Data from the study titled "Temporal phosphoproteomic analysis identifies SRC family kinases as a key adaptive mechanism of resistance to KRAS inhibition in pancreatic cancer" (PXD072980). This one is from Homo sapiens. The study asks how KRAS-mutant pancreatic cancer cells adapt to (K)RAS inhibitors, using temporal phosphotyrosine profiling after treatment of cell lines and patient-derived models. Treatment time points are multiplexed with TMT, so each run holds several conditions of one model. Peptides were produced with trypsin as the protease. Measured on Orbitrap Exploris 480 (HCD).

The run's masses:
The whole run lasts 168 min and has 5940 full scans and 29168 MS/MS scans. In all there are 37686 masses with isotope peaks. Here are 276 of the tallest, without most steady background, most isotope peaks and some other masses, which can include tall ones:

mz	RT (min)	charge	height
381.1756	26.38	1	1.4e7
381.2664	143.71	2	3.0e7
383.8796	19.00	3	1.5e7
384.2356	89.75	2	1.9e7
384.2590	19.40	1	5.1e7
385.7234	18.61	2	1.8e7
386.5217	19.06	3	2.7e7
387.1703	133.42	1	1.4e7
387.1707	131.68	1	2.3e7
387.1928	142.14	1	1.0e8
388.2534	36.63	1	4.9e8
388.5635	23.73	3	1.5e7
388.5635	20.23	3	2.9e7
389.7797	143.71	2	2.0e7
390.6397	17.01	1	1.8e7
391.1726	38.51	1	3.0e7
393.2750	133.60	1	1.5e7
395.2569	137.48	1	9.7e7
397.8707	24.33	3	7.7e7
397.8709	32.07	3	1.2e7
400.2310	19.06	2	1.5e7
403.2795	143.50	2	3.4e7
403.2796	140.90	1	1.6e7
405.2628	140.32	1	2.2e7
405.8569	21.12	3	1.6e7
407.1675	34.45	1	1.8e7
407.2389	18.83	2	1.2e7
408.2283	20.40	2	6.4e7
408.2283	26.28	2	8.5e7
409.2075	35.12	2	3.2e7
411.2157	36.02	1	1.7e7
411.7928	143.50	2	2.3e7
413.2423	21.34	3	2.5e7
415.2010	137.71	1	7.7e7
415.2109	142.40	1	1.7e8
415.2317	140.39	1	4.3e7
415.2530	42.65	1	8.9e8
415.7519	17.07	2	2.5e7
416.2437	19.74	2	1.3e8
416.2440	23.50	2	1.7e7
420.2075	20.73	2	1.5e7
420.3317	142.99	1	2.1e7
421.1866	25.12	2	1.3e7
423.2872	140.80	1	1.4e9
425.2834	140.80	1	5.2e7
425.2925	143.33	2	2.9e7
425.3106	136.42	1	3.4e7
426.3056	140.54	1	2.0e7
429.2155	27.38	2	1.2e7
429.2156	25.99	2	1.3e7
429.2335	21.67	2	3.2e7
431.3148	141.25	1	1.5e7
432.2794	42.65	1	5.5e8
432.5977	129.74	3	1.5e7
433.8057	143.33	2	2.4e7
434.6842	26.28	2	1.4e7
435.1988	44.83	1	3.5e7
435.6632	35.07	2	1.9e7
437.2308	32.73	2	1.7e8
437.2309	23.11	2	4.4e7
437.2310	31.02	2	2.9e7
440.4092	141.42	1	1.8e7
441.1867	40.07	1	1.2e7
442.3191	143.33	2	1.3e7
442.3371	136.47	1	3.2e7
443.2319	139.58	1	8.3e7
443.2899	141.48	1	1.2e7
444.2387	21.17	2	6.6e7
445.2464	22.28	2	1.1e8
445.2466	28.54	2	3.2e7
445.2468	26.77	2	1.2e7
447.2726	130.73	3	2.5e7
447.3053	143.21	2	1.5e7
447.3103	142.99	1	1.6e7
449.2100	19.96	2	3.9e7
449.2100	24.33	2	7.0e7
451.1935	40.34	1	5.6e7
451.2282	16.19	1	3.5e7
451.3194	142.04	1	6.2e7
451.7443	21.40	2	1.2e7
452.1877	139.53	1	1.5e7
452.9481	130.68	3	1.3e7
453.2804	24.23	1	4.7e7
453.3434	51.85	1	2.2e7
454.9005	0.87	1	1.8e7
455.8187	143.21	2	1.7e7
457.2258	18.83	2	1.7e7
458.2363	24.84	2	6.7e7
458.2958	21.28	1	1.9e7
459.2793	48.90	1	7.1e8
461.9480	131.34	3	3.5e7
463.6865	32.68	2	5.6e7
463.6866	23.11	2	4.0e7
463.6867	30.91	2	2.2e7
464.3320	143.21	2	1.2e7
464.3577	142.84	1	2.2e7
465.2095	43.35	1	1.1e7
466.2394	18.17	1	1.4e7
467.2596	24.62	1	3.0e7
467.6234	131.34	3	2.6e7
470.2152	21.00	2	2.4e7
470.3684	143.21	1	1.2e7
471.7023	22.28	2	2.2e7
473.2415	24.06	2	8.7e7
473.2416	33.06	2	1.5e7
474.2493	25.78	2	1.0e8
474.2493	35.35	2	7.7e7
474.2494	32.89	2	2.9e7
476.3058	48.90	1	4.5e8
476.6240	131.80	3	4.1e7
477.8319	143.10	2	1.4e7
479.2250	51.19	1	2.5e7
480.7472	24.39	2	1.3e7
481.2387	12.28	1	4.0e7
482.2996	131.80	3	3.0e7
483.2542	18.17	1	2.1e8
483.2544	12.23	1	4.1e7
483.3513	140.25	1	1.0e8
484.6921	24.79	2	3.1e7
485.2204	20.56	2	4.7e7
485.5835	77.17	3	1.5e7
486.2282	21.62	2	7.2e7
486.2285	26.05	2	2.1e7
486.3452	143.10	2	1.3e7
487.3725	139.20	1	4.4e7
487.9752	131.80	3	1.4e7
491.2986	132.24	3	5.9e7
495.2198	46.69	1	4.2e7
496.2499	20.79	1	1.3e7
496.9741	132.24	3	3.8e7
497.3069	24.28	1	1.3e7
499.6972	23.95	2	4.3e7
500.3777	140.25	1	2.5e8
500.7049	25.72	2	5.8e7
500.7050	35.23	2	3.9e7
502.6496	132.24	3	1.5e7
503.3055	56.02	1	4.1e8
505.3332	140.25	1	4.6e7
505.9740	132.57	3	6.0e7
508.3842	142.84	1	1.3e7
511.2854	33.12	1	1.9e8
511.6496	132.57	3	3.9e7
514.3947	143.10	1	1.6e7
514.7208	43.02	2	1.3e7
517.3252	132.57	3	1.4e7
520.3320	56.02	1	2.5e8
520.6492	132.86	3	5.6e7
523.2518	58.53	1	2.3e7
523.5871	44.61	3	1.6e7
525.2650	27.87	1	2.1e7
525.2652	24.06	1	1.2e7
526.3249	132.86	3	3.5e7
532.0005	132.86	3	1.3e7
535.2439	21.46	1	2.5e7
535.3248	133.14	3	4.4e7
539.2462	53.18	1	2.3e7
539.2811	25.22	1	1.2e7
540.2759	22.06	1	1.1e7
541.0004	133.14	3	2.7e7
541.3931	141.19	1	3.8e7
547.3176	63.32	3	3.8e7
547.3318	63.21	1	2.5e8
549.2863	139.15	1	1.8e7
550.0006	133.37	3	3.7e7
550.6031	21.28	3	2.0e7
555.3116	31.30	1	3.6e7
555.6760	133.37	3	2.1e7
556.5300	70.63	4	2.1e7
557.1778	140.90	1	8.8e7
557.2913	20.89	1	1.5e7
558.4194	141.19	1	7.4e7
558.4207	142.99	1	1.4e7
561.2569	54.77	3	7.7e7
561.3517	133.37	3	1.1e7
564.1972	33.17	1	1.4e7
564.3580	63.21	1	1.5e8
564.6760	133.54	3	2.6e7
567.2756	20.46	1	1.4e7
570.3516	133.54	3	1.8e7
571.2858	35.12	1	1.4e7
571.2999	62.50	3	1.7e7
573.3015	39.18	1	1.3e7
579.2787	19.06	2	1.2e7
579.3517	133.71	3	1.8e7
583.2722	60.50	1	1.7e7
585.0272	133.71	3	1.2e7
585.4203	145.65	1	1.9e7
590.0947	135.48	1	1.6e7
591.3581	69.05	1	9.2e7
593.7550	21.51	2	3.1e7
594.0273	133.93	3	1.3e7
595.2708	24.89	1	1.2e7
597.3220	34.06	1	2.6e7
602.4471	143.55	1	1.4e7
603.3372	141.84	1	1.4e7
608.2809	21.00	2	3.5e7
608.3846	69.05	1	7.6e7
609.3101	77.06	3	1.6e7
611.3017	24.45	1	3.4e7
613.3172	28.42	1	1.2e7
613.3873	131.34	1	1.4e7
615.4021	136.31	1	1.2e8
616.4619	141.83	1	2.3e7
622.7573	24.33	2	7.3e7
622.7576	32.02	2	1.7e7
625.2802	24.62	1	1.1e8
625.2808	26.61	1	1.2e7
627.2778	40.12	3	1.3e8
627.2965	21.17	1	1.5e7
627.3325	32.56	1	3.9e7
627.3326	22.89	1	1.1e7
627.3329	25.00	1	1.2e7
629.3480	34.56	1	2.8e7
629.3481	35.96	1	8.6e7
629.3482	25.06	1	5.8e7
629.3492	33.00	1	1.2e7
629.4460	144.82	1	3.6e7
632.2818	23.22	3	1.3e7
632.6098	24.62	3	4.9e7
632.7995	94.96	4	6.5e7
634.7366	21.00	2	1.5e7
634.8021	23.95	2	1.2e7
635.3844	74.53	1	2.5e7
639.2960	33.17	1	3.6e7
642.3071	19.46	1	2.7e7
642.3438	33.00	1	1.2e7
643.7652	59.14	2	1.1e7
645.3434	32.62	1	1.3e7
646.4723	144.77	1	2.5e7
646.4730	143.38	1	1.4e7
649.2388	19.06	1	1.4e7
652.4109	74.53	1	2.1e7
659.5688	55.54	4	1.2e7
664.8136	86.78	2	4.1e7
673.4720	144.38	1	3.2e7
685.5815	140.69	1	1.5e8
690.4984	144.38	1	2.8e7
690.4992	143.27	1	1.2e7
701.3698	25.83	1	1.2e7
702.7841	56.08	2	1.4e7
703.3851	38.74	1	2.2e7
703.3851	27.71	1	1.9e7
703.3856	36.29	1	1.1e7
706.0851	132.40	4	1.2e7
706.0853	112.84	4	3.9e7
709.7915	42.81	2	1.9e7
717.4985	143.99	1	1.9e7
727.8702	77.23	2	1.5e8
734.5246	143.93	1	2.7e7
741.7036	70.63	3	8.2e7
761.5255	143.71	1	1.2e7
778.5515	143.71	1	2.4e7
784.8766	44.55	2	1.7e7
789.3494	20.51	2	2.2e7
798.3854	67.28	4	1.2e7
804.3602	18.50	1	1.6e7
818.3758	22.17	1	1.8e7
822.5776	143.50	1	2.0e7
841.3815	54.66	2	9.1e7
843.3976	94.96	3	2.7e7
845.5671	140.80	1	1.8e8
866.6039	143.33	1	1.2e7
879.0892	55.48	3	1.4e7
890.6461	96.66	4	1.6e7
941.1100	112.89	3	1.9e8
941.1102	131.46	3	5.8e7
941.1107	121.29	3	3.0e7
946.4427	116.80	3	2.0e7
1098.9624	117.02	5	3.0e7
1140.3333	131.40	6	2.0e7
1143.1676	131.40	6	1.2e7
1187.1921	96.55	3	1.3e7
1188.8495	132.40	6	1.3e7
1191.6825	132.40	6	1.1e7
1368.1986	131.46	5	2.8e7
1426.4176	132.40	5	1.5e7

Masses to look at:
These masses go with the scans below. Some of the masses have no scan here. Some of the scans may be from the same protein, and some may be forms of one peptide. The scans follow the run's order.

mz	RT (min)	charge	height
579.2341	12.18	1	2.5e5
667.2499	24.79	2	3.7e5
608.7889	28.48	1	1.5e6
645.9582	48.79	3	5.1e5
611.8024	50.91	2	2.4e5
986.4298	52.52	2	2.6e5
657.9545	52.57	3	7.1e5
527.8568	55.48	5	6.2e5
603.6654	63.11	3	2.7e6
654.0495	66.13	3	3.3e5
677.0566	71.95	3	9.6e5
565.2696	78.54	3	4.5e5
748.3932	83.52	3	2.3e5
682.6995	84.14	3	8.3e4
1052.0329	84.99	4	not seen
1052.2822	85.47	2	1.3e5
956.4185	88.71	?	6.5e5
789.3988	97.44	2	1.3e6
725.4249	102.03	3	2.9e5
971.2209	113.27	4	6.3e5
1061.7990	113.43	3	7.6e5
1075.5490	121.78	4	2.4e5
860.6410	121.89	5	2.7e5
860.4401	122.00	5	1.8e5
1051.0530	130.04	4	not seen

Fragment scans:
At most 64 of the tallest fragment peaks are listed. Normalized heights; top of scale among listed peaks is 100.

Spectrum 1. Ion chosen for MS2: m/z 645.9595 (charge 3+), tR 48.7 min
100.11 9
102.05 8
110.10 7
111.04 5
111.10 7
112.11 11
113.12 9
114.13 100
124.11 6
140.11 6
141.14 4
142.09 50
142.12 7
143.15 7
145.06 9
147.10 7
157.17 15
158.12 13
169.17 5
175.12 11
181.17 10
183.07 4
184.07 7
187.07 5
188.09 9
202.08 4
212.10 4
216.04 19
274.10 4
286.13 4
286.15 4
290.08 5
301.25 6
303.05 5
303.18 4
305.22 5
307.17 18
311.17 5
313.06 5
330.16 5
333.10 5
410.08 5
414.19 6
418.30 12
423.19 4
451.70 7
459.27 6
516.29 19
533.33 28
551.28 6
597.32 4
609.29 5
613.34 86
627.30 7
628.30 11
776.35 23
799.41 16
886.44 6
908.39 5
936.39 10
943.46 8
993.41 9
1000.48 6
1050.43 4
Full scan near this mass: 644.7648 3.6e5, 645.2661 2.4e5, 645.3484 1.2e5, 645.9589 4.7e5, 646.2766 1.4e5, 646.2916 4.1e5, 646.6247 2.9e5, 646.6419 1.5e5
Peptide: (tmtpro)-LDY(ph)C(cam)GGSGEPGGVQR, probability 99%
Peak assignments: 175.12 -> y1 | 303.18 -> y2 | 459.27 -> y4 | 516.29 -> y5 | 613.34 -> y6 | 307.17 -> y6++ | 799.41 -> y8 | 886.44 -> y9 | 943.46 -> y10 | 1000.48 -> y11 | 418.30 -> b1 | 533.33 -> b2 | 776.35 -> b3 | 936.39 -> b4 | 993.41 -> b5 | 1050.43 -> b6 | 286.15 -> y2-NH3 | 908.39 -> a4 | 184.07 -> internal-GGS-H2O | 202.08 -> internal-GGS | 212.10 -> internal-PGG | 274.10 -> internal-SGE | 311.17 -> internal-PGGV | 102.05 -> immonium E | 216.04 -> immonium Y(ph) | 305.22 -> whole tag

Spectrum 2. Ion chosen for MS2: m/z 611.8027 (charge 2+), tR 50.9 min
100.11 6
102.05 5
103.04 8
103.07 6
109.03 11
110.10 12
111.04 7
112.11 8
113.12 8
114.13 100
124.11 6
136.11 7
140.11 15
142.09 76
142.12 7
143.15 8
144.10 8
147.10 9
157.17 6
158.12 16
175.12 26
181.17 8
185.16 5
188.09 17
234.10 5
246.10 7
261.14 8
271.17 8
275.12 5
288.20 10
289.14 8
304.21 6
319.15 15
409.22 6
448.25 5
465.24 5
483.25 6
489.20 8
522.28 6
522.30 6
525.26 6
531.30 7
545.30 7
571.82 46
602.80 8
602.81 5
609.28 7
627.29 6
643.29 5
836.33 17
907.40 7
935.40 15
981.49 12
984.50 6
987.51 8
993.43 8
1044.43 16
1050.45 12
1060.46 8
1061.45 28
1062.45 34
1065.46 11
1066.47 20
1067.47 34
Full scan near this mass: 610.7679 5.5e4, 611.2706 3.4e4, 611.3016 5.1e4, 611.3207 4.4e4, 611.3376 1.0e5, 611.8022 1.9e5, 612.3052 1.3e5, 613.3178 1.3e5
Peptide: (tmtpro)-AC(cam)Y(ph)GVLR, probability 90%
Peak assignments: 175.12 -> y1 | 288.20 -> y2 | 836.33 -> b4 | 935.40 -> b5 | 271.17 -> y2-NH3 | 907.40 -> a5 | 602.80 -> prec-H2O++

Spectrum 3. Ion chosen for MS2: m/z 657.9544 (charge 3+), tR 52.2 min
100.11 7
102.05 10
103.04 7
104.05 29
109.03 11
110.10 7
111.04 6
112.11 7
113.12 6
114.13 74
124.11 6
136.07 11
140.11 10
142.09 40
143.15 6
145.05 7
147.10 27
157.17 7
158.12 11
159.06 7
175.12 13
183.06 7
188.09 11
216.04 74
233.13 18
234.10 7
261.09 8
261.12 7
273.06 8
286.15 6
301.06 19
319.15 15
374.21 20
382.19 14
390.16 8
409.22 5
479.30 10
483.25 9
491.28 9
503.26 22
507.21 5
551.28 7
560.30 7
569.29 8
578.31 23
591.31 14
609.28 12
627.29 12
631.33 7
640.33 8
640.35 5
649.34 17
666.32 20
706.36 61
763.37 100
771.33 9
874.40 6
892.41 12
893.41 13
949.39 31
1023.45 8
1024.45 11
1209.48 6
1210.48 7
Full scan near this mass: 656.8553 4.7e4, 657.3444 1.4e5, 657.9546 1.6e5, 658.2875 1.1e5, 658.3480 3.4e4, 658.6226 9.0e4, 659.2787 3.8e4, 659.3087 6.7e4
Peptide: (tmtpro)-GESAGY(ph)MEPYEAQR, probability 99%
Peak assignments: 175.12 -> y1 | 374.21 -> y3 | 503.26 -> y4 | 666.32 -> y5 | 763.37 -> y6 | 382.19 -> y6++ | 892.41 -> y7 | 1023.45 -> y8 | 491.28 -> b2 | 578.31 -> b3 | 649.34 -> b4 | 706.36 -> b5 | 949.39 -> b6 | 1209.48 -> b8 | 286.15 -> y2-NH3 | 874.40 -> y7-H2O | 560.30 -> b3-H2O | 631.33 -> b4-H2O | 233.13 -> internal-PY-CO | 261.09 -> internal-ME | 261.12 -> internal-PY | 273.06 -> internal-GY(ph)-CO | 301.06 -> internal-GY(ph) | 390.16 -> internal-EPY | 102.05 -> immonium E | 104.05 -> immonium M | 136.07 -> immonium Y | 216.04 -> immonium Y(ph) | 893.41 -> y7 M+1 | 1210.48 -> b8 M+1

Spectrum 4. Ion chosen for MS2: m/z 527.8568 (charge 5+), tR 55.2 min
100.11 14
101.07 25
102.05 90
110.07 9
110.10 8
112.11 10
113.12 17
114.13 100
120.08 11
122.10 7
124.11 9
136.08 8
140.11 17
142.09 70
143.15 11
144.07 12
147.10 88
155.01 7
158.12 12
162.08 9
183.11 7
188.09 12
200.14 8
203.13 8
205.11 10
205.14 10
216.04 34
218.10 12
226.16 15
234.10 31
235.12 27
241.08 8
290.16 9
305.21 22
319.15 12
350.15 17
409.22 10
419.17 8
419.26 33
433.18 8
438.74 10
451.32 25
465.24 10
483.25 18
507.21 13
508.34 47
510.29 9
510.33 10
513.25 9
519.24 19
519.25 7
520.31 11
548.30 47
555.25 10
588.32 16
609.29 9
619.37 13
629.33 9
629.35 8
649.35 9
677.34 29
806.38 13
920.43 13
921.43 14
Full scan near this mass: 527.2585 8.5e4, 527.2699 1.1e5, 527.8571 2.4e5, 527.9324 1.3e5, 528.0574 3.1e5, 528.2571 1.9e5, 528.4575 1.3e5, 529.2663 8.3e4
Peptide: (tmtpro)-NEEENIY(ph)SVPHDSTQGK(tmtpro), probability 60% / (tmtpro)-NEEENIYS(ph)VPHDSTQGK(tmtpro), probability 15% / (tmtpro)-NEEENIYSVPHDS(ph)TQGK(tmtpro), probability 5% / (tmtpro)-NEEENIYSVPHDST(ph)QGK(tmtpro), probability 5%
Localization is not certain.
Peak assignments (first sequence): 451.32 -> y1 | 226.16 -> y1++ | 508.34 -> y2 | 419.26 -> b1 | 548.30 -> b2 | 677.34 -> b3 | 806.38 -> b4 | 920.43 -> b5 | 619.37 -> y3-NH3 | 520.31 -> a2 | 649.35 -> a3 | 350.15 -> internal-PHD | 101.07 -> immonium Q | 102.05 -> immonium E | 110.07 -> immonium H | 136.08 -> immonium Y | 216.04 -> immonium Y(ph) | 305.21 -> whole tag | 921.43 -> b5 M+1

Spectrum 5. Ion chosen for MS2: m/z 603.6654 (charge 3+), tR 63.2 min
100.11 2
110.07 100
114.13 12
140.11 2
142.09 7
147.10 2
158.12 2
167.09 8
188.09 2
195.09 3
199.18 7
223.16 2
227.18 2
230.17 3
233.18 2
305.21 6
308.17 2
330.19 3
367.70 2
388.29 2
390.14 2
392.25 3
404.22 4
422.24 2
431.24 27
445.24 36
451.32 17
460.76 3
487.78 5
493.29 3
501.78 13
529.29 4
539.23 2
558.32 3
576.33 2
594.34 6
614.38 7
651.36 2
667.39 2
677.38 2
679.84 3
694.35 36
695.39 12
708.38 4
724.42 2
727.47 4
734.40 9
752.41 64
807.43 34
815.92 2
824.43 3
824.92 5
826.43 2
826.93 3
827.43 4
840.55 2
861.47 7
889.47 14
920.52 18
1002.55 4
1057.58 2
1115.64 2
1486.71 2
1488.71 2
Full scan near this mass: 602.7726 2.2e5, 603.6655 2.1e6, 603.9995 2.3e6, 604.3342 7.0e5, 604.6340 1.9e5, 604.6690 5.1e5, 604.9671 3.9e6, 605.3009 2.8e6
Peptide: (tmtpro)-STTTGHLIY(ph)K(tmtpro), probability 99%
Peak assignments: 451.32 -> y1 | 694.35 -> y2 | 807.43 -> y3 | 404.22 -> y3++ | 920.52 -> y4 | 460.76 -> y4++ | 1057.58 -> y5 | 529.29 -> y5++ | 392.25 -> b1 | 493.29 -> b2 | 594.34 -> b3 | 695.39 -> b4 | 752.41 -> b5 | 889.47 -> b6 | 445.24 -> b6++ | 1002.55 -> b7 | 501.78 -> b7++ | 1115.64 -> b8 | 558.32 -> b8++ | 679.84 -> b9++ | 576.33 -> b3-H2O | 677.38 -> b4-H2O | 734.40 -> b5-H2O | 667.39 -> a4 | 724.42 -> a5 | 861.47 -> a6 | 167.09 -> internal-GH-CO | 195.09 -> internal-GH | 199.18 -> internal-LI-CO | 227.18 -> internal-LI | 308.17 -> internal-GHL | 110.07 -> immonium H | 305.21 -> whole tag

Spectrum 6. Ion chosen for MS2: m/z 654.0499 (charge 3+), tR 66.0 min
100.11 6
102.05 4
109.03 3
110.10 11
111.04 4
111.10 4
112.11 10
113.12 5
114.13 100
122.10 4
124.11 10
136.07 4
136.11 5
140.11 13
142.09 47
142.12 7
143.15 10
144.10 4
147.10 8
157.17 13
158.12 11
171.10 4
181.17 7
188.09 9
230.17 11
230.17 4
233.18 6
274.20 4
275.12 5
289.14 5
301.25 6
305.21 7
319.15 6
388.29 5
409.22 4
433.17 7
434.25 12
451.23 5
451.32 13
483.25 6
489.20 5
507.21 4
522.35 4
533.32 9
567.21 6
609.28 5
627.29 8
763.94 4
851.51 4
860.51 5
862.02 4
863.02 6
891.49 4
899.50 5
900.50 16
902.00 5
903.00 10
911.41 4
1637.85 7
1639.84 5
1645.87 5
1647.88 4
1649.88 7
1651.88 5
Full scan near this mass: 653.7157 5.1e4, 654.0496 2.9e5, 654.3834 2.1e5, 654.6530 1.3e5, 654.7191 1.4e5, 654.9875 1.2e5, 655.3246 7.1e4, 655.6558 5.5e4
Peptide: (tmtpro)-EVSTY(ph)IK(tmtpro)K(tmtpro), probability 80% / (tmtpro)-EVST(ph)YIK(tmtpro)K(tmtpro), probability 5%
Localization is not certain.
Peak assignments (first sequence): 451.32 -> y1 | 763.94 -> y7++ | 434.25 -> b1 | 533.32 -> b2 | 102.05 -> immonium E | 136.07 -> immonium Y | 305.21 -> whole tag

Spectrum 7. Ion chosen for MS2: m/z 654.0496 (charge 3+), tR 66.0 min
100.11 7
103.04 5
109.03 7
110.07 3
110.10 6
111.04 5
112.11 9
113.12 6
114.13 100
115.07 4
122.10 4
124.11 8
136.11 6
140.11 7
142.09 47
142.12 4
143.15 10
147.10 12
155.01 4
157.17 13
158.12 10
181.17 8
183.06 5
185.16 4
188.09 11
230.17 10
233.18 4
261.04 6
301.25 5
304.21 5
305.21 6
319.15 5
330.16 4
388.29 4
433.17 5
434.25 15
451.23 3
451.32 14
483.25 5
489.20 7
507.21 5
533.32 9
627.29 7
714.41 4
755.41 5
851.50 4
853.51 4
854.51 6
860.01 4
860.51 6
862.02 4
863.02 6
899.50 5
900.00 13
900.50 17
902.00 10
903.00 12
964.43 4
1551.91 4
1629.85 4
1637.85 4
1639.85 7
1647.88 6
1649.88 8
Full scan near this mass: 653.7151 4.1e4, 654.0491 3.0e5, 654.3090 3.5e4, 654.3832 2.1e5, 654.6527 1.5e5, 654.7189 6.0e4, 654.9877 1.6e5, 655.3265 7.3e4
Peptide: (tmtpro)-EVSTY(ph)IK(tmtpro)K(tmtpro), probability 85%
Peak assignments: 451.32 -> y1 | 714.41 -> y6++ | 434.25 -> b1 | 533.32 -> b2 | 964.43 -> b5 | 755.41 -> b7++ | 305.21 -> whole tag

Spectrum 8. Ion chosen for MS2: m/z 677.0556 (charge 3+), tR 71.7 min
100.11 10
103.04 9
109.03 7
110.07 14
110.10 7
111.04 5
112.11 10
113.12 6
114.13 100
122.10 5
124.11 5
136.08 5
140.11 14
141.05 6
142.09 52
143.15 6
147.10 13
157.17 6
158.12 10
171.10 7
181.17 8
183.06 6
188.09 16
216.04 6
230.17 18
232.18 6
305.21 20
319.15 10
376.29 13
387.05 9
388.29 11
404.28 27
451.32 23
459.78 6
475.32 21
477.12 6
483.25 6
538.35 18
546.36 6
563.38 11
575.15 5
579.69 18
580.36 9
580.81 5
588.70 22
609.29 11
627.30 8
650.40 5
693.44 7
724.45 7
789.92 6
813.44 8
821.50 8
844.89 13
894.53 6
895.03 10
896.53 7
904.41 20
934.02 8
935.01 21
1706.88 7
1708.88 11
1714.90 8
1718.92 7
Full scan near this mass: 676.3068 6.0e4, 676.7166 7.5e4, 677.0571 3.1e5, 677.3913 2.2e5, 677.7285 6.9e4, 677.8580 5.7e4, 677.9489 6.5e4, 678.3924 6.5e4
Peptide: (tmtpro)-VAAY(ph)DK(tmtpro)LEK(tmtpro), probability 99%
Peak assignments: 451.32 -> y1 | 580.36 -> y2 | 693.44 -> y3 | 563.38 -> y4++ | 813.44 -> y8++ | 404.28 -> b1 | 475.32 -> b2 | 546.36 -> b3 | 904.41 -> b5 | 789.92 -> b8++ | 376.29 -> a1 | 136.08 -> immonium Y | 216.04 -> immonium Y(ph) | 305.21 -> whole tag

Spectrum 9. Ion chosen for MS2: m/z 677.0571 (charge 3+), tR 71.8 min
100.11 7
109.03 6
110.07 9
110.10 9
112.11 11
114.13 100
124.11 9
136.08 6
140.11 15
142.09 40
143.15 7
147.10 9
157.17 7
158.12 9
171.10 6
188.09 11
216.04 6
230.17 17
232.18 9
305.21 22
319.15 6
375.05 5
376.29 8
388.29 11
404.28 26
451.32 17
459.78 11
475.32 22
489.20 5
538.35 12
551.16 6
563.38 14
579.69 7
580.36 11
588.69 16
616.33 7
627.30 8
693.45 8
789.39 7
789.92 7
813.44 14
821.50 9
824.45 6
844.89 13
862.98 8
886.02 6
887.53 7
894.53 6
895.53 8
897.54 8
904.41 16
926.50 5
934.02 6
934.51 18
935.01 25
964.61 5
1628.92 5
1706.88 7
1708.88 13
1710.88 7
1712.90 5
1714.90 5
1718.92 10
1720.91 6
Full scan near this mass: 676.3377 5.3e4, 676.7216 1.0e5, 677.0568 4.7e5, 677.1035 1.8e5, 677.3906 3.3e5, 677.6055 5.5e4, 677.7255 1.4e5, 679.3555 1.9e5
The same precursor as scan 8 and at about the same time. The peaks in common include that scan's b2, b5, b8++, y1, y2, y3, y4++ and y8++.
Peptide: (tmtpro)-VAAY(ph)DK(tmtpro)LEK(tmtpro), probability 99%
Peak assignments: 451.32 -> y1 | 580.36 -> y2 | 693.45 -> y3 | 563.38 -> y4++ | 813.44 -> y8++ | 404.28 -> b1 | 475.32 -> b2 | 789.39 -> b4 | 904.41 -> b5 | 789.92 -> b8++ | 376.29 -> a1 | 136.08 -> immonium Y | 216.04 -> immonium Y(ph) | 305.21 -> whole tag

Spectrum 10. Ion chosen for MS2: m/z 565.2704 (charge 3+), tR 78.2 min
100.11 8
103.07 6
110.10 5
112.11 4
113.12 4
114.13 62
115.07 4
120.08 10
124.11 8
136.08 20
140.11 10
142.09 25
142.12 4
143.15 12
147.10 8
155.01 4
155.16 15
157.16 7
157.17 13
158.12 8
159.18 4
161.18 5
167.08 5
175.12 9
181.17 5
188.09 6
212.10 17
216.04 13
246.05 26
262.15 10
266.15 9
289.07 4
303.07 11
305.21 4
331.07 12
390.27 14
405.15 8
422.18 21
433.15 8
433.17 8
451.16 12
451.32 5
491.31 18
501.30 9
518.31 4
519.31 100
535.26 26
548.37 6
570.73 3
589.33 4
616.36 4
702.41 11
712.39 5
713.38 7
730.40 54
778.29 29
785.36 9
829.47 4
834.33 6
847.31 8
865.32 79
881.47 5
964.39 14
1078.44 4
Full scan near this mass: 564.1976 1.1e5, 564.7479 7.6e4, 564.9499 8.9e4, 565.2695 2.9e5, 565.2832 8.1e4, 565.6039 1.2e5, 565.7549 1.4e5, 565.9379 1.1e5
Peptide: (tmtpro)-SDY(ph)DRGRTPSR, probability 90%
Peak assignments: 175.12 -> y1 | 262.15 -> y2 | 616.36 -> y5 | 829.47 -> y7 | 865.32 -> b4 | 1078.44 -> b6 | 847.31 -> b4-H2O | 136.08 -> immonium Y | 216.04 -> immonium Y(ph) | 305.21 -> whole tag

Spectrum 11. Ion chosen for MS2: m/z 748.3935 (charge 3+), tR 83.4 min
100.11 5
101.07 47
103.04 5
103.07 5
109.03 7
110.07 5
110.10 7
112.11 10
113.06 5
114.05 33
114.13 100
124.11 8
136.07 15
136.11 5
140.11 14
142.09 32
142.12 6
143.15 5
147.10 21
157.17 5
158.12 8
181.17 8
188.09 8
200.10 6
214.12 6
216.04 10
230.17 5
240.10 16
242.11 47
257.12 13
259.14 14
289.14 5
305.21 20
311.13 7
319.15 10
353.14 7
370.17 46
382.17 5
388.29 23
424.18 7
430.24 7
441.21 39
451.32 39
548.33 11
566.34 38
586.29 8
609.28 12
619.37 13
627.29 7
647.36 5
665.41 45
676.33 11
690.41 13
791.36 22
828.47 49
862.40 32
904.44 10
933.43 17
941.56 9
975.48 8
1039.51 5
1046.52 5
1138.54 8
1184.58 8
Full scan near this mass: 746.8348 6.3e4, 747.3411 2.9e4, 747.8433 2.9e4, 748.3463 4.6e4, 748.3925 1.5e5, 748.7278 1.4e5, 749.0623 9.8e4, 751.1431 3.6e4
Peptide: (ac)-AQQAADK(tmtpro)Y(ph)LYVDK(tmtpro), probability 99%
Peak assignments: 451.32 -> y1 | 566.34 -> y2 | 665.41 -> y3 | 828.47 -> y4 | 941.56 -> y5 | 1184.58 -> y6 | 114.05 -> b1 | 242.11 -> b2 | 370.17 -> b3 | 441.21 -> b4 | 548.33 -> y2-H2O | 353.14 -> b3-NH3 | 424.18 -> b4-NH3 | 214.12 -> a2 | 619.37 -> internal-ADK(tmtpro) | 690.41 -> internal-AADK(tmtpro) | 791.36 -> internal-DK(tmtpro)Y(ph) | 862.40 -> internal-ADK(tmtpro)Y(ph) | 904.44 -> internal-DK(tmtpro)Y(ph)L | 101.07 -> immonium Q | 136.07 -> immonium Y | 216.04 -> immonium Y(ph) | 305.21 -> whole tag

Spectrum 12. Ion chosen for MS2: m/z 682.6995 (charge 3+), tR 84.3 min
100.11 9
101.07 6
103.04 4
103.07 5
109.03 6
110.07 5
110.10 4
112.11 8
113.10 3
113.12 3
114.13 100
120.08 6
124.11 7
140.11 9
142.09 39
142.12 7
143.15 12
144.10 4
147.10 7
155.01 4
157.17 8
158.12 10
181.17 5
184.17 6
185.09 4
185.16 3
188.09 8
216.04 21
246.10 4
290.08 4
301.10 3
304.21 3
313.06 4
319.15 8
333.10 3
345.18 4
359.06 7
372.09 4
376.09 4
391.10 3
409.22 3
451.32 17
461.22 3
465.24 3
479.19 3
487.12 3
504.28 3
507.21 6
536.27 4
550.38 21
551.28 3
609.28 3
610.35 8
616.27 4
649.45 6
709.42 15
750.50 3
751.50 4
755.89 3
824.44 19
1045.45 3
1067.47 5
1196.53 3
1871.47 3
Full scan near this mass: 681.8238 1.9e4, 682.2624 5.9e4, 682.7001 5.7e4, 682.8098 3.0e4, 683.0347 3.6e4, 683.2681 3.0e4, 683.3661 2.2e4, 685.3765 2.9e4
Peptide: (tmtpro)-GTFVDY(ph)QTTVVK(tmtpro), probability 98%
Peak assignments: 451.32 -> y1 | 550.38 -> y2 | 649.45 -> y3 | 750.50 -> y4 | 610.35 -> b3 | 709.42 -> b4 | 824.44 -> b5 | 1067.47 -> b6 | 101.07 -> immonium Q | 120.08 -> immonium F | 216.04 -> immonium Y(ph)

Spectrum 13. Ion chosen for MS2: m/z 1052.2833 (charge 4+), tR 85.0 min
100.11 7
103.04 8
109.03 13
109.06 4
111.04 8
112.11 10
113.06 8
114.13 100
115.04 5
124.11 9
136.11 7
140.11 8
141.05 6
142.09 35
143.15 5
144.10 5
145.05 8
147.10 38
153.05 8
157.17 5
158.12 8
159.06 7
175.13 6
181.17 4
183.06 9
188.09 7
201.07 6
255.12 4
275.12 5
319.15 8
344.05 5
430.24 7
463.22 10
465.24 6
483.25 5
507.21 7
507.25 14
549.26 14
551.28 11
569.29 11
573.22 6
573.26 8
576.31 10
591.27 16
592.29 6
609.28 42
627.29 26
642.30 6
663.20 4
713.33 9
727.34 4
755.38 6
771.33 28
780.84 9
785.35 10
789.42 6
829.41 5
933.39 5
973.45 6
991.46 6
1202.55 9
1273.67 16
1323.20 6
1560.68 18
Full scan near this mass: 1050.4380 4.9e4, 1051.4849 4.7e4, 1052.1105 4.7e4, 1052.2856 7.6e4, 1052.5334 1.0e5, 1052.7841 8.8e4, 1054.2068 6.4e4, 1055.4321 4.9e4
Peptide: (tmtpro)-K(tmtpro)K(tmtpro)PSTDEQTSSAEEDVPTC(cam)GY(ph)LNVLSNSR via the M+1 peak, probability 90%
Peak assignments: 463.22 -> y4 | 576.31 -> y5 | 789.42 -> y7 | 1202.55 -> y10 | 1560.68 -> y13 | 780.84 -> y13++ | 1273.67 -> b15++ | 1323.20 -> b16++

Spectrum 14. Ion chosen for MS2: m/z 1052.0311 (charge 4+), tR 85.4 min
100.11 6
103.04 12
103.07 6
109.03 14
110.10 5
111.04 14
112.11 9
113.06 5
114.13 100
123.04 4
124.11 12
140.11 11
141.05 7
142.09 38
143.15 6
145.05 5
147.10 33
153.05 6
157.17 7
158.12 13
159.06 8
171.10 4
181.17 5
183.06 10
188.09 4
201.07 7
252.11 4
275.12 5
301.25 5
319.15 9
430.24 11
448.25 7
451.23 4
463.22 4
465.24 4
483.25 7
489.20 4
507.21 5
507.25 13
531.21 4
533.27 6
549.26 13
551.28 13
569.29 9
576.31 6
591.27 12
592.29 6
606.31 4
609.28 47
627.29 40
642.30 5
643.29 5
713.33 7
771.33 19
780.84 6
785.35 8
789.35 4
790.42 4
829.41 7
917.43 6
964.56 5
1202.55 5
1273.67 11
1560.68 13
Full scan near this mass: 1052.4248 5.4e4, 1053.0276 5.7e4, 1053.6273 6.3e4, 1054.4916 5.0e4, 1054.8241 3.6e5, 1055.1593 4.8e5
Peptide: (tmtpro)-K(tmtpro)K(tmtpro)PSTDEQTSSAEEDVPTC(cam)GY(ph)LNVLSNSR, probability 60%
Peak assignments: 463.22 -> y4 | 576.31 -> y5 | 1202.55 -> y10 | 1560.68 -> y13 | 780.84 -> y13++ | 964.56 -> b9++ | 1273.67 -> b15++

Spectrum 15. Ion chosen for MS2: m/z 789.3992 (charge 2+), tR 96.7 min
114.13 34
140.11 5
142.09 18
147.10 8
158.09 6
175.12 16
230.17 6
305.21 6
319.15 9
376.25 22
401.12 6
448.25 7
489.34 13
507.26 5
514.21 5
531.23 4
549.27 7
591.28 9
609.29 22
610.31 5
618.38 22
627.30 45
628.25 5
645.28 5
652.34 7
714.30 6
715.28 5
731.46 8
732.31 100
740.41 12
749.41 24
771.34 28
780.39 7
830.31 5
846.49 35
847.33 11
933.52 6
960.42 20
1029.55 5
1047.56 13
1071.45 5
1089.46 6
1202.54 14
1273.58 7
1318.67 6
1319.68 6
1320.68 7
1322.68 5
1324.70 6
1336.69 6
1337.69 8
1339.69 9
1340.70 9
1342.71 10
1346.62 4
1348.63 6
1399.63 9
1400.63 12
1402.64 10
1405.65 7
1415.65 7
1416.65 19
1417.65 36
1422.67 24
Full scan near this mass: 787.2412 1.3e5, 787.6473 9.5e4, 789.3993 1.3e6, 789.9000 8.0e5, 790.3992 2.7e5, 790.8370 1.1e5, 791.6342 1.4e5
Peptide: (tmtpro)-ALELDSNLY(ph)R, probability 99%
Peak assignments: 175.12 -> y1 | 531.23 -> y3 | 645.28 -> y4 | 732.31 -> y5 | 847.33 -> y6 | 960.42 -> y7 | 1089.46 -> y8 | 1202.54 -> y9 | 376.25 -> b1 | 489.34 -> b2 | 618.38 -> b3 | 731.46 -> b4 | 846.49 -> b5 | 933.52 -> b6 | 1047.56 -> b7 | 158.09 -> y1-NH3 | 401.12 -> y2-NH3 | 514.21 -> y3-NH3 | 628.25 -> y4-NH3 | 714.30 -> y5-H2O | 715.28 -> y5-NH3 | 830.31 -> y6-NH3 | 1071.45 -> y8-H2O | 1029.55 -> b7-H2O | 740.41 -> prec-H3PO4++ | 780.39 -> prec-H2O++ | 305.21 -> whole tag

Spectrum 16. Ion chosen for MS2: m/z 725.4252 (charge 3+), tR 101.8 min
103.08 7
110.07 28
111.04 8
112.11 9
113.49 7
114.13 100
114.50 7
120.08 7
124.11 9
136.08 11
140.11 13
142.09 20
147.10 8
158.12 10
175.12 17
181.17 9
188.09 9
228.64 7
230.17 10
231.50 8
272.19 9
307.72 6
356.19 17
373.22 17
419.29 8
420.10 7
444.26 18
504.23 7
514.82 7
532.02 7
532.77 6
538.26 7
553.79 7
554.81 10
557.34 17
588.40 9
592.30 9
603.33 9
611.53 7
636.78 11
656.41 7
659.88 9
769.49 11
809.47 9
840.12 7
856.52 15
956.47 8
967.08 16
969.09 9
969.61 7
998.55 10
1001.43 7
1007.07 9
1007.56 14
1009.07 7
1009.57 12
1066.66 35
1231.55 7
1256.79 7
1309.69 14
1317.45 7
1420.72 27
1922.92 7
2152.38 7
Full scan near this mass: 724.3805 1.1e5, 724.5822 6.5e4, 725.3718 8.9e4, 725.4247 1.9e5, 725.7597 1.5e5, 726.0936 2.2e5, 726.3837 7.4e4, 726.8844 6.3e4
Peptide: (tmtpro)-K(tmtpro)QY(ph)PISLVLAPTR, probability 99%
Peak assignments: 175.12 -> y1 | 373.22 -> y3 | 444.26 -> y4 | 557.34 -> y5 | 656.41 -> y6 | 769.49 -> y7 | 856.52 -> y8 | 969.61 -> y9 | 1066.66 -> y10 | 1309.69 -> y11 | 554.81 -> b3++ | 603.33 -> b4++ | 659.88 -> b5++ | 809.47 -> b8++ | 356.19 -> y3-NH3 | 1420.72 -> y12-NH3 | 136.08 -> immonium Y

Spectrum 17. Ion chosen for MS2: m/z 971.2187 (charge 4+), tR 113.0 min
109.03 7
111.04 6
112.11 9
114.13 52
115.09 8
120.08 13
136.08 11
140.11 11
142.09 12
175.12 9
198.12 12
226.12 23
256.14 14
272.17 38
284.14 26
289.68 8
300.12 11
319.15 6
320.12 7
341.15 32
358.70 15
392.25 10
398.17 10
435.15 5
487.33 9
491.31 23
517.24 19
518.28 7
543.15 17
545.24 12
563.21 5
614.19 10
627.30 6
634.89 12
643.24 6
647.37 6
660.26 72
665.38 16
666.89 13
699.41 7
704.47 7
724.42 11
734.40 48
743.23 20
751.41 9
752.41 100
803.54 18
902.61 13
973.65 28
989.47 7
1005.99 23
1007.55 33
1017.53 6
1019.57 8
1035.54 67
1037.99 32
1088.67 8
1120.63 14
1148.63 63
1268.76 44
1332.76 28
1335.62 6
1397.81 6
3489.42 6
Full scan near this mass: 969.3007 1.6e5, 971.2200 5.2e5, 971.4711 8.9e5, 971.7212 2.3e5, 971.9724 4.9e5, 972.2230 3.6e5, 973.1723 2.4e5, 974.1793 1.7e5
Peptide: (tmtpro)-SVSSSPWLPQDGFDPSDY(ph)AEPM(ox)DAVVK(tmtpro)PR, probability 95%
Peak assignments: 175.12 -> y1 | 272.17 -> y2 | 704.47 -> y3 | 803.54 -> y4 | 902.61 -> y5 | 973.65 -> y6 | 487.33 -> y6++ | 1088.67 -> y7 | 1332.76 -> y9 | 666.89 -> y9++ | 989.47 -> y14++ | 1037.99 -> y15++ | 392.25 -> b1 | 491.31 -> b2 | 665.38 -> b4 | 752.41 -> b5 | 1035.54 -> b7 | 1148.63 -> b8 | 1268.76 -> y9-CH4SO | 634.89 -> y9-CH4SO++ | 1397.81 -> y10-CH4SO | 1005.99 -> y15-CH4SO++ | 647.37 -> b4-H2O | 734.40 -> b5-H2O | 1017.53 -> b7-H2O | 724.42 -> a5 | 1007.55 -> a7 | 1120.63 -> a8 | 198.12 -> internal-PQ-CO | 226.12 -> internal-PQ | 256.14 -> internal-PW-CO | 284.14 -> internal-PW | 300.12 -> internal-DPS | 320.12 -> internal-DGF | 341.15 -> internal-PQD | 398.17 -> internal-PQDG | 435.15 -> internal-DGFD | 543.15 -> internal-PSDY(ph) | 545.24 -> internal-PQDGF | 614.19 -> internal-PSDY(ph)A | 660.26 -> internal-PQDGFD | 743.23 -> internal-PSDY(ph)AE | 120.08 -> immonium F | 136.08 -> immonium Y

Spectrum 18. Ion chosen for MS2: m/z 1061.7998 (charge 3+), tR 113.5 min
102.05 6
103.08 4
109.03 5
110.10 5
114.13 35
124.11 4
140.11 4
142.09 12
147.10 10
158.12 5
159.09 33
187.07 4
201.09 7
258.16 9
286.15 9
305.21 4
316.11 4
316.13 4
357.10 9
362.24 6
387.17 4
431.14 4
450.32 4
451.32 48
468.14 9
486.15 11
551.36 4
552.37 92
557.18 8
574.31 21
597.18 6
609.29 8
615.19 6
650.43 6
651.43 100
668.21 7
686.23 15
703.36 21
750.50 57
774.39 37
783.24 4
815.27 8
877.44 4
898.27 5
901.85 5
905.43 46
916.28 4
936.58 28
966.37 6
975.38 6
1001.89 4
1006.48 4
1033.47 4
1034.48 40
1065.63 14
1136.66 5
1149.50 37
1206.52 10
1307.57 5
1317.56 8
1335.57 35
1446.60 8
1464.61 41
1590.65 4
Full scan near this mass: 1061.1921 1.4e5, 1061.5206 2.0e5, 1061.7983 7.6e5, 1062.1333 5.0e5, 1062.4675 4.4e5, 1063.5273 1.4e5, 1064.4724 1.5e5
Peptide: (tmtpro)-GPDEAMEDGEEGS(ph)DDEAEWVVTK(tmtpro), probability 99%
Peak assignments: 451.32 -> y1 | 552.37 -> y2 | 651.43 -> y3 | 750.50 -> y4 | 936.58 -> y5 | 1065.63 -> y6 | 1136.66 -> y7 | 362.24 -> b1 | 574.31 -> b3 | 703.36 -> b4 | 774.39 -> b5 | 905.43 -> b6 | 1034.48 -> b7 | 1149.50 -> b8 | 1206.52 -> b9 | 1335.57 -> b10 | 1464.61 -> b11 | 1317.56 -> b10-H2O | 1446.60 -> b11-H2O | 1590.65 -> b13-H3PO4 | 877.44 -> a6 | 1006.48 -> a7 | 1307.57 -> a10 | 187.07 -> internal-GE | 201.09 -> internal-EA | 258.16 -> internal-WV-CO | 286.15 -> internal-WV | 316.11 -> internal-DEA | 316.13 -> internal-EW | 387.17 -> internal-AEW | 431.14 -> internal-EDGE | 102.05 -> immonium E | 159.09 -> immonium W | 305.21 -> whole tag

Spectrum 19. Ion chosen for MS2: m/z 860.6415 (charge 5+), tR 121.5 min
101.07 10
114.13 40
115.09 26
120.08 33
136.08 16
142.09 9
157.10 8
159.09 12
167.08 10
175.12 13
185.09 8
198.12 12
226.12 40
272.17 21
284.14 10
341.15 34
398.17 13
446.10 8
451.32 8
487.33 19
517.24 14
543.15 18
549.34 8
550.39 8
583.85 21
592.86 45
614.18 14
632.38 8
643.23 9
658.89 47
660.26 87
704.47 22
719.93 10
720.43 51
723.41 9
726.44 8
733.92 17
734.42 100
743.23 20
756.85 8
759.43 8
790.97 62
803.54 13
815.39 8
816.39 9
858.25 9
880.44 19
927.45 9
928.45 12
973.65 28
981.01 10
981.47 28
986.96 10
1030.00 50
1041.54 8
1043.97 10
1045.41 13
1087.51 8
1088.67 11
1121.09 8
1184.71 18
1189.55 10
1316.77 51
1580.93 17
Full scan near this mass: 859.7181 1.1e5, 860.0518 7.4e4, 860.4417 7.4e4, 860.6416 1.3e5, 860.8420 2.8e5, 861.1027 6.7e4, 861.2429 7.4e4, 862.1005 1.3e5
Peptide: (tmtpro)-K(tmtpro)SVSSSPWLPQDGFDPSDY(ph)AEPMDAVVK(tmtpro)PR via the M+1 peak, probability 98%
Peak assignments: 175.12 -> y1 | 272.17 -> y2 | 704.47 -> y3 | 803.54 -> y4 | 973.65 -> y6 | 487.33 -> y6++ | 1088.67 -> y7 | 1316.77 -> y9 | 658.89 -> y9++ | 723.41 -> y10++ | 880.44 -> y12++ | 981.47 -> y14++ | 1030.00 -> y15++ | 1087.51 -> y16++ | 1189.55 -> y18++ | 549.34 -> b5++ | 1184.71 -> b6 | 592.86 -> b6++ | 734.42 -> b8++ | 1580.93 -> b9 | 790.97 -> b9++ | 583.85 -> b6-H2O++ | 632.38 -> b7-H2O++ | 157.10 -> internal-SP-CO | 167.08 -> internal-SP-H2O | 185.09 -> internal-SP | 198.12 -> internal-PQ-CO | 226.12 -> internal-PQ | 284.14 -> internal-PW | 341.15 -> internal-PQD | 398.17 -> internal-PQDG | 446.10 -> internal-SDY(ph) | 543.15 -> internal-PSDY(ph) | 614.18 -> internal-PSDY(ph)A | 660.26 -> internal-PQDGFD | 743.23 -> internal-PSDY(ph)AE | 101.07 -> immonium Q | 120.08 -> immonium F | 136.08 -> immonium Y | 159.09 -> immonium W

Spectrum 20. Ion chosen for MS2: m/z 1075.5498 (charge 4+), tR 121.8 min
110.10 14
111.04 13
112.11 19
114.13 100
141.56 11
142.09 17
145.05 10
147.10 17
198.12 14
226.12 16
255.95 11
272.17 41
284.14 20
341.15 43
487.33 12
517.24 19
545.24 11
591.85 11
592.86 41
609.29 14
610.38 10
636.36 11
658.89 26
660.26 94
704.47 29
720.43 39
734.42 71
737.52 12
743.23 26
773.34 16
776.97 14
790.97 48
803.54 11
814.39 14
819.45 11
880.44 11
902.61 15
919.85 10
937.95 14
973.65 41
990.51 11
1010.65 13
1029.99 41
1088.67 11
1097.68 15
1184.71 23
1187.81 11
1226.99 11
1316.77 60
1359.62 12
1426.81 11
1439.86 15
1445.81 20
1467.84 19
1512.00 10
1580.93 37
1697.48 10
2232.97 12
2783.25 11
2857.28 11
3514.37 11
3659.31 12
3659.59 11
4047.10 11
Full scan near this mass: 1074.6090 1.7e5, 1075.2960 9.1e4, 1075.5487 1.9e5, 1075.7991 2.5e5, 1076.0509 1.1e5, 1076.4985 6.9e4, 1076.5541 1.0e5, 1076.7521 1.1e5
Peptide: (tmtpro)-K(tmtpro)SVSSSPWLPQDGFDPSDY(ph)AEPMDAVVK(tmtpro)PR via the M+1 peak, probability 99%
Peak assignments: 272.17 -> y2 | 704.47 -> y3 | 803.54 -> y4 | 902.61 -> y5 | 973.65 -> y6 | 487.33 -> y6++ | 1088.67 -> y7 | 1316.77 -> y9 | 658.89 -> y9++ | 1445.81 -> y10 | 880.44 -> y12++ | 937.95 -> y13++ | 1029.99 -> y15++ | 1359.62 -> y21++ | 737.52 -> b1 | 1010.65 -> b4 | 1097.68 -> b5 | 1184.71 -> b6 | 592.86 -> b6++ | 1467.84 -> b8 | 734.42 -> b8++ | 1580.93 -> b9 | 790.97 -> b9++ | 1439.86 -> a8 | 198.12 -> internal-PQ-CO | 226.12 -> internal-PQ | 284.14 -> internal-PW | 341.15 -> internal-PQD | 545.24 -> internal-PQDGF | 660.26 -> internal-PQDGFD | 743.23 -> internal-PSDY(ph)AE

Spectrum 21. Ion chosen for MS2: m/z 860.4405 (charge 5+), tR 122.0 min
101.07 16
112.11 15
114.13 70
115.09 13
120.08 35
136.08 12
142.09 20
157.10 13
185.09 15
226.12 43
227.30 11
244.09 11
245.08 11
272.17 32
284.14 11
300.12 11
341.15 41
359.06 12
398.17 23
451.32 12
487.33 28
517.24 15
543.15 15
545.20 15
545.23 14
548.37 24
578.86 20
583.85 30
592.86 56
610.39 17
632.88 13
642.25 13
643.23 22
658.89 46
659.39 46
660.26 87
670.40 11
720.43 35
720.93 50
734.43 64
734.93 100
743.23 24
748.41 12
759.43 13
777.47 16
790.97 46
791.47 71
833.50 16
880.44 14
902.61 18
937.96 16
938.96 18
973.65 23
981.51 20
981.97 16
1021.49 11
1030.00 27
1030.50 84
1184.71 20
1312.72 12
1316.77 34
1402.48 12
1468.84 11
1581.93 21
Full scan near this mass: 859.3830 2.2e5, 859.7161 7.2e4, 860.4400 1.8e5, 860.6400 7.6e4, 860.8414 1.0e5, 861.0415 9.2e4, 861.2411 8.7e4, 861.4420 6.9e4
Against scan 17, this peptide measures about 416.32 Da heavier. Shared peaks include scan 17's y2, y5, y6 and y6++.
Peptide: (tmtpro)-K(tmtpro)SVSSSPWLPQDGFDPSDY(ph)AEPMDAVVK(tmtpro)PR, probability 90%
Peak assignments: 272.17 -> y2 | 902.61 -> y5 | 973.65 -> y6 | 487.33 -> y6++ | 1316.77 -> y9 | 658.89 -> y9++ | 880.44 -> y12++ | 937.96 -> y13++ | 1030.00 -> y15++ | 1184.71 -> b6 | 592.86 -> b6++ | 734.43 -> b8++ | 790.97 -> b9++ | 1021.49 -> y15-NH3++ | 583.85 -> b6-H2O++ | 300.12 -> internal-DPS | 341.15 -> internal-PQD | 398.17 -> internal-PQDG | 543.15 -> internal-PSDY(ph) | 545.23 -> internal-PQDGF | 660.26 -> internal-PQDGFD | 743.23 -> internal-PSDY(ph)AE | 101.07 -> immonium Q | 120.08 -> immonium F | 136.08 -> immonium Y | 659.39 -> y9++ M+1 | 734.93 -> b8++ M+1 | 791.47 -> b9++ M+1

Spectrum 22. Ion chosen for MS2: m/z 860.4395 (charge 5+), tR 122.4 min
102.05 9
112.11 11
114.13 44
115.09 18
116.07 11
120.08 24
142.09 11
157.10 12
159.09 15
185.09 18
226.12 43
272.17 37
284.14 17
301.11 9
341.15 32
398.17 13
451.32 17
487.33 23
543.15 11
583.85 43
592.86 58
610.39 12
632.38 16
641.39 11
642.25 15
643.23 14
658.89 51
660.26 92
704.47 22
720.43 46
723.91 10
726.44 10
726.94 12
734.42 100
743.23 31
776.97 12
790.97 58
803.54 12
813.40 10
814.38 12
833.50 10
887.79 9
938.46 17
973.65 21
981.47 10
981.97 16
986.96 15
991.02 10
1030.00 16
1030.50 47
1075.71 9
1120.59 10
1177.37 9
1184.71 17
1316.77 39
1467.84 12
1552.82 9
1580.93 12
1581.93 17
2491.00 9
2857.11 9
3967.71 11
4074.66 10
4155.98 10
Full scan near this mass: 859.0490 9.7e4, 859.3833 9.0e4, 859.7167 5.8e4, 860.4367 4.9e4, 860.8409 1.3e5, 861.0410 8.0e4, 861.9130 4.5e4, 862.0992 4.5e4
Same precursor as scan 21 and at about the same time. The peaks in common include scan 21's b8++, b9++, y2, y6, y6++, y9, y9++ and y15++.
Peptide: (tmtpro)-K(tmtpro)SVSSSPWLPQDGFDPSDY(ph)AEPMDAVVK(tmtpro)PR, probability 85%
Peak assignments: 272.17 -> y2 | 704.47 -> y3 | 803.54 -> y4 | 973.65 -> y6 | 487.33 -> y6++ | 1316.77 -> y9 | 658.89 -> y9++ | 981.47 -> y14++ | 1030.00 -> y15++ | 1184.71 -> b6 | 592.86 -> b6++ | 641.39 -> b7++ | 1467.84 -> b8 | 734.42 -> b8++ | 1580.93 -> b9 | 790.97 -> b9++ | 1120.59 -> b15++ | 583.85 -> b6-H2O++ | 632.38 -> b7-H2O++ | 157.10 -> internal-SP-CO | 185.09 -> internal-SP | 226.12 -> internal-PQ | 284.14 -> internal-PW | 301.11 -> internal-QDG | 341.15 -> internal-PQD | 398.17 -> internal-PQDG | 543.15 -> internal-PSDY(ph) | 660.26 -> internal-PQDGFD | 743.23 -> internal-PSDY(ph)AE | 102.05 -> immonium E | 120.08 -> immonium F | 159.09 -> immonium W | 981.97 -> y14++ M+1 | 1581.93 -> b9 M+1

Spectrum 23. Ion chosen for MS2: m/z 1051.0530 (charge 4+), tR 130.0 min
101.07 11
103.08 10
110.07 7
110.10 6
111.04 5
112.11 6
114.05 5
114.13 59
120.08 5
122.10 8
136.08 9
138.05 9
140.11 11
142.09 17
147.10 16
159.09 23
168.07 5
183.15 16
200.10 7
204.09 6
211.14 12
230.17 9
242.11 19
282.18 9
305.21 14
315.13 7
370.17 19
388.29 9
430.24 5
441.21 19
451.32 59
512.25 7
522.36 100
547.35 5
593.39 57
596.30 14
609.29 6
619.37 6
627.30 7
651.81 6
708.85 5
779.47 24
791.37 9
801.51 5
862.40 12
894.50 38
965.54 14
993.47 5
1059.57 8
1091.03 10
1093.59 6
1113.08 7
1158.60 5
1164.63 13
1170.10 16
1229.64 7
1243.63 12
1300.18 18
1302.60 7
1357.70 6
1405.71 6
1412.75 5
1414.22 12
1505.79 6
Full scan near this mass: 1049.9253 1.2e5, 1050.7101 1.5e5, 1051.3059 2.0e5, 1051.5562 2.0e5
Against scan 11, this peptide measures about 1958.02 Da heavier. Recurring here: that scan's b1, b2, b3, b4 and y1.
Peptide: (ac)-AQQAADK(tmtpro)Y(ph)LYVDK(tmtpro)NFINNPLAQADWAAK(tmtpro), probability 98%
Peak assignments: 451.32 -> y1 | 522.36 -> y2 | 593.39 -> y3 | 779.47 -> y4 | 894.50 -> y5 | 965.54 -> y6 | 1093.59 -> y7 | 1164.63 -> y8 | 114.05 -> b1 | 242.11 -> b2 | 370.17 -> b3 | 441.21 -> b4 | 512.25 -> b5 | 1059.57 -> b7 | 1302.60 -> b8 | 651.81 -> b8++ | 1113.08 -> b13++ | 1170.10 -> b14++ | 1243.63 -> b15++ | 1300.18 -> b16++ | 1414.22 -> b18++ | 1405.71 -> b18-NH3++ | 183.15 -> internal-PL-CO | 200.10 -> internal-QA | 211.14 -> internal-PL | 282.18 -> internal-PLA | 315.13 -> internal-QAD | 547.35 -> internal-K(tmtpro)N | 596.30 -> internal-PLAQAD | 619.37 -> internal-ADK(tmtpro) | 791.37 -> internal-DK(tmtpro)Y(ph) | 862.40 -> internal-ADK(tmtpro)Y(ph) | 101.07 -> immonium Q | 120.08 -> immonium F | 136.08 -> immonium Y | 159.09 -> immonium W | 305.21 -> whole tag

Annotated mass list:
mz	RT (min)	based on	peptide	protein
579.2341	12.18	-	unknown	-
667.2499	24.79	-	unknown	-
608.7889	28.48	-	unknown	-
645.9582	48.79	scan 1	(tmtpro)-LDY(ph)C(cam)GGSGEPGGVQR	SHB
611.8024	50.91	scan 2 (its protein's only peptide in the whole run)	(tmtpro)-AC(cam)Y(ph)GVLR	RPS3 (rests on one peptide)
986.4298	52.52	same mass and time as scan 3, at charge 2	(tmtpro)-GESAGY(ph)MEPYEAQR	SHB
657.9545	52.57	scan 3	(tmtpro)-GESAGY(ph)MEPYEAQR	SHB
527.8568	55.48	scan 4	(tmtpro)-NEEENIY(ph)SVPHDSTQGK(tmtpro) (site uncertain)	ARHGAP35
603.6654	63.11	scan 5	(tmtpro)-STTTGHLIY(ph)K(tmtpro)	EEF1A1 (or a close relative)
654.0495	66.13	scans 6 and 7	(tmtpro)-EVSTY(ph)IK(tmtpro)K(tmtpro)	EEF1A1 (or a close relative)
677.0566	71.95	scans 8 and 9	(tmtpro)-VAAY(ph)DK(tmtpro)LEK(tmtpro)	MYH9
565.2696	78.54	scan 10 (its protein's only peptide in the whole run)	(tmtpro)-SDY(ph)DRGRTPSR	DROSHA (rests on one peptide)
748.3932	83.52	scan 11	(ac)-AQQAADK(tmtpro)Y(ph)LYVDK(tmtpro)	MYH9
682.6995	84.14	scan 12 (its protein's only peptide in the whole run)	(tmtpro)-GTFVDY(ph)QTTVVK(tmtpro)	TLN2 (rests on one peptide)
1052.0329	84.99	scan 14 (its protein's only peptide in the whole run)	(tmtpro)-K(tmtpro)K(tmtpro)PSTDEQTSSAEEDVPTC(cam)GY(ph)LNVLSNSR (uncertain)	AFAP1, if the peptide is right (rests on one peptide)
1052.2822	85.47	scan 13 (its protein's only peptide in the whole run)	(tmtpro)-K(tmtpro)K(tmtpro)PSTDEQTSSAEEDVPTC(cam)GY(ph)LNVLSNSR via the M+1 peak	AFAP1 (rests on one peptide)
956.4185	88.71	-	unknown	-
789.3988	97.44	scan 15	(tmtpro)-ALELDSNLY(ph)R	MYH9
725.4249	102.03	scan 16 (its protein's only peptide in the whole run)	(tmtpro)-K(tmtpro)QY(ph)PISLVLAPTR	DDX3X (or a close relative) (rests on one peptide)
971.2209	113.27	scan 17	(tmtpro)-SVSSSPWLPQDGFDPSDY(ph)AEPM(ox)DAVVK(tmtpro)PR	ARHGAP35
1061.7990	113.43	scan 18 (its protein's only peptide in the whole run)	(tmtpro)-GPDEAMEDGEEGS(ph)DDEAEWVVTK(tmtpro)	EHD2 (rests on one peptide)
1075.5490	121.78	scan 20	(tmtpro)-K(tmtpro)SVSSSPWLPQDGFDPSDY(ph)AEPMDAVVK(tmtpro)PR via the M+1 peak	ARHGAP35
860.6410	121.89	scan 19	(tmtpro)-K(tmtpro)SVSSSPWLPQDGFDPSDY(ph)AEPMDAVVK(tmtpro)PR via the M+1 peak	ARHGAP35
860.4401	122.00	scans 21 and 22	(tmtpro)-K(tmtpro)SVSSSPWLPQDGFDPSDY(ph)AEPMDAVVK(tmtpro)PR	ARHGAP35
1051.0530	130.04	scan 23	(ac)-AQQAADK(tmtpro)Y(ph)LYVDK(tmtpro)NFINNPLAQADWAAK(tmtpro)	MYH9

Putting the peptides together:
- Scans 1 and 3: 2 peptides of SH2 domain-containing adapter protein B (SHB, Q15464). These scans cover residues 112-126 and 263-276 of its 509 residues.
- Scans 4, 17, 19, 20, 21 and 22: 3 peptides of Rho GTPase-activating protein 35 (ARHGAP35, Q9NRY4). These scans cover residues 1069-1115 of its 1499 residues.
- Scans 5, 6 and 7: 2 peptides of Elongation factor 1-alpha 1 (EEF1A1, P68104). These scans cover residues 21-30 and 173-180 of its 462 residues. Each could also come from a close relative.
- Scans 8, 9, 11, 15 and 23: 4 peptides of Myosin-9 (MYH9, P35579). These scans cover residues 2-29, 746-755 and 1405-1413 of its 1960 residues.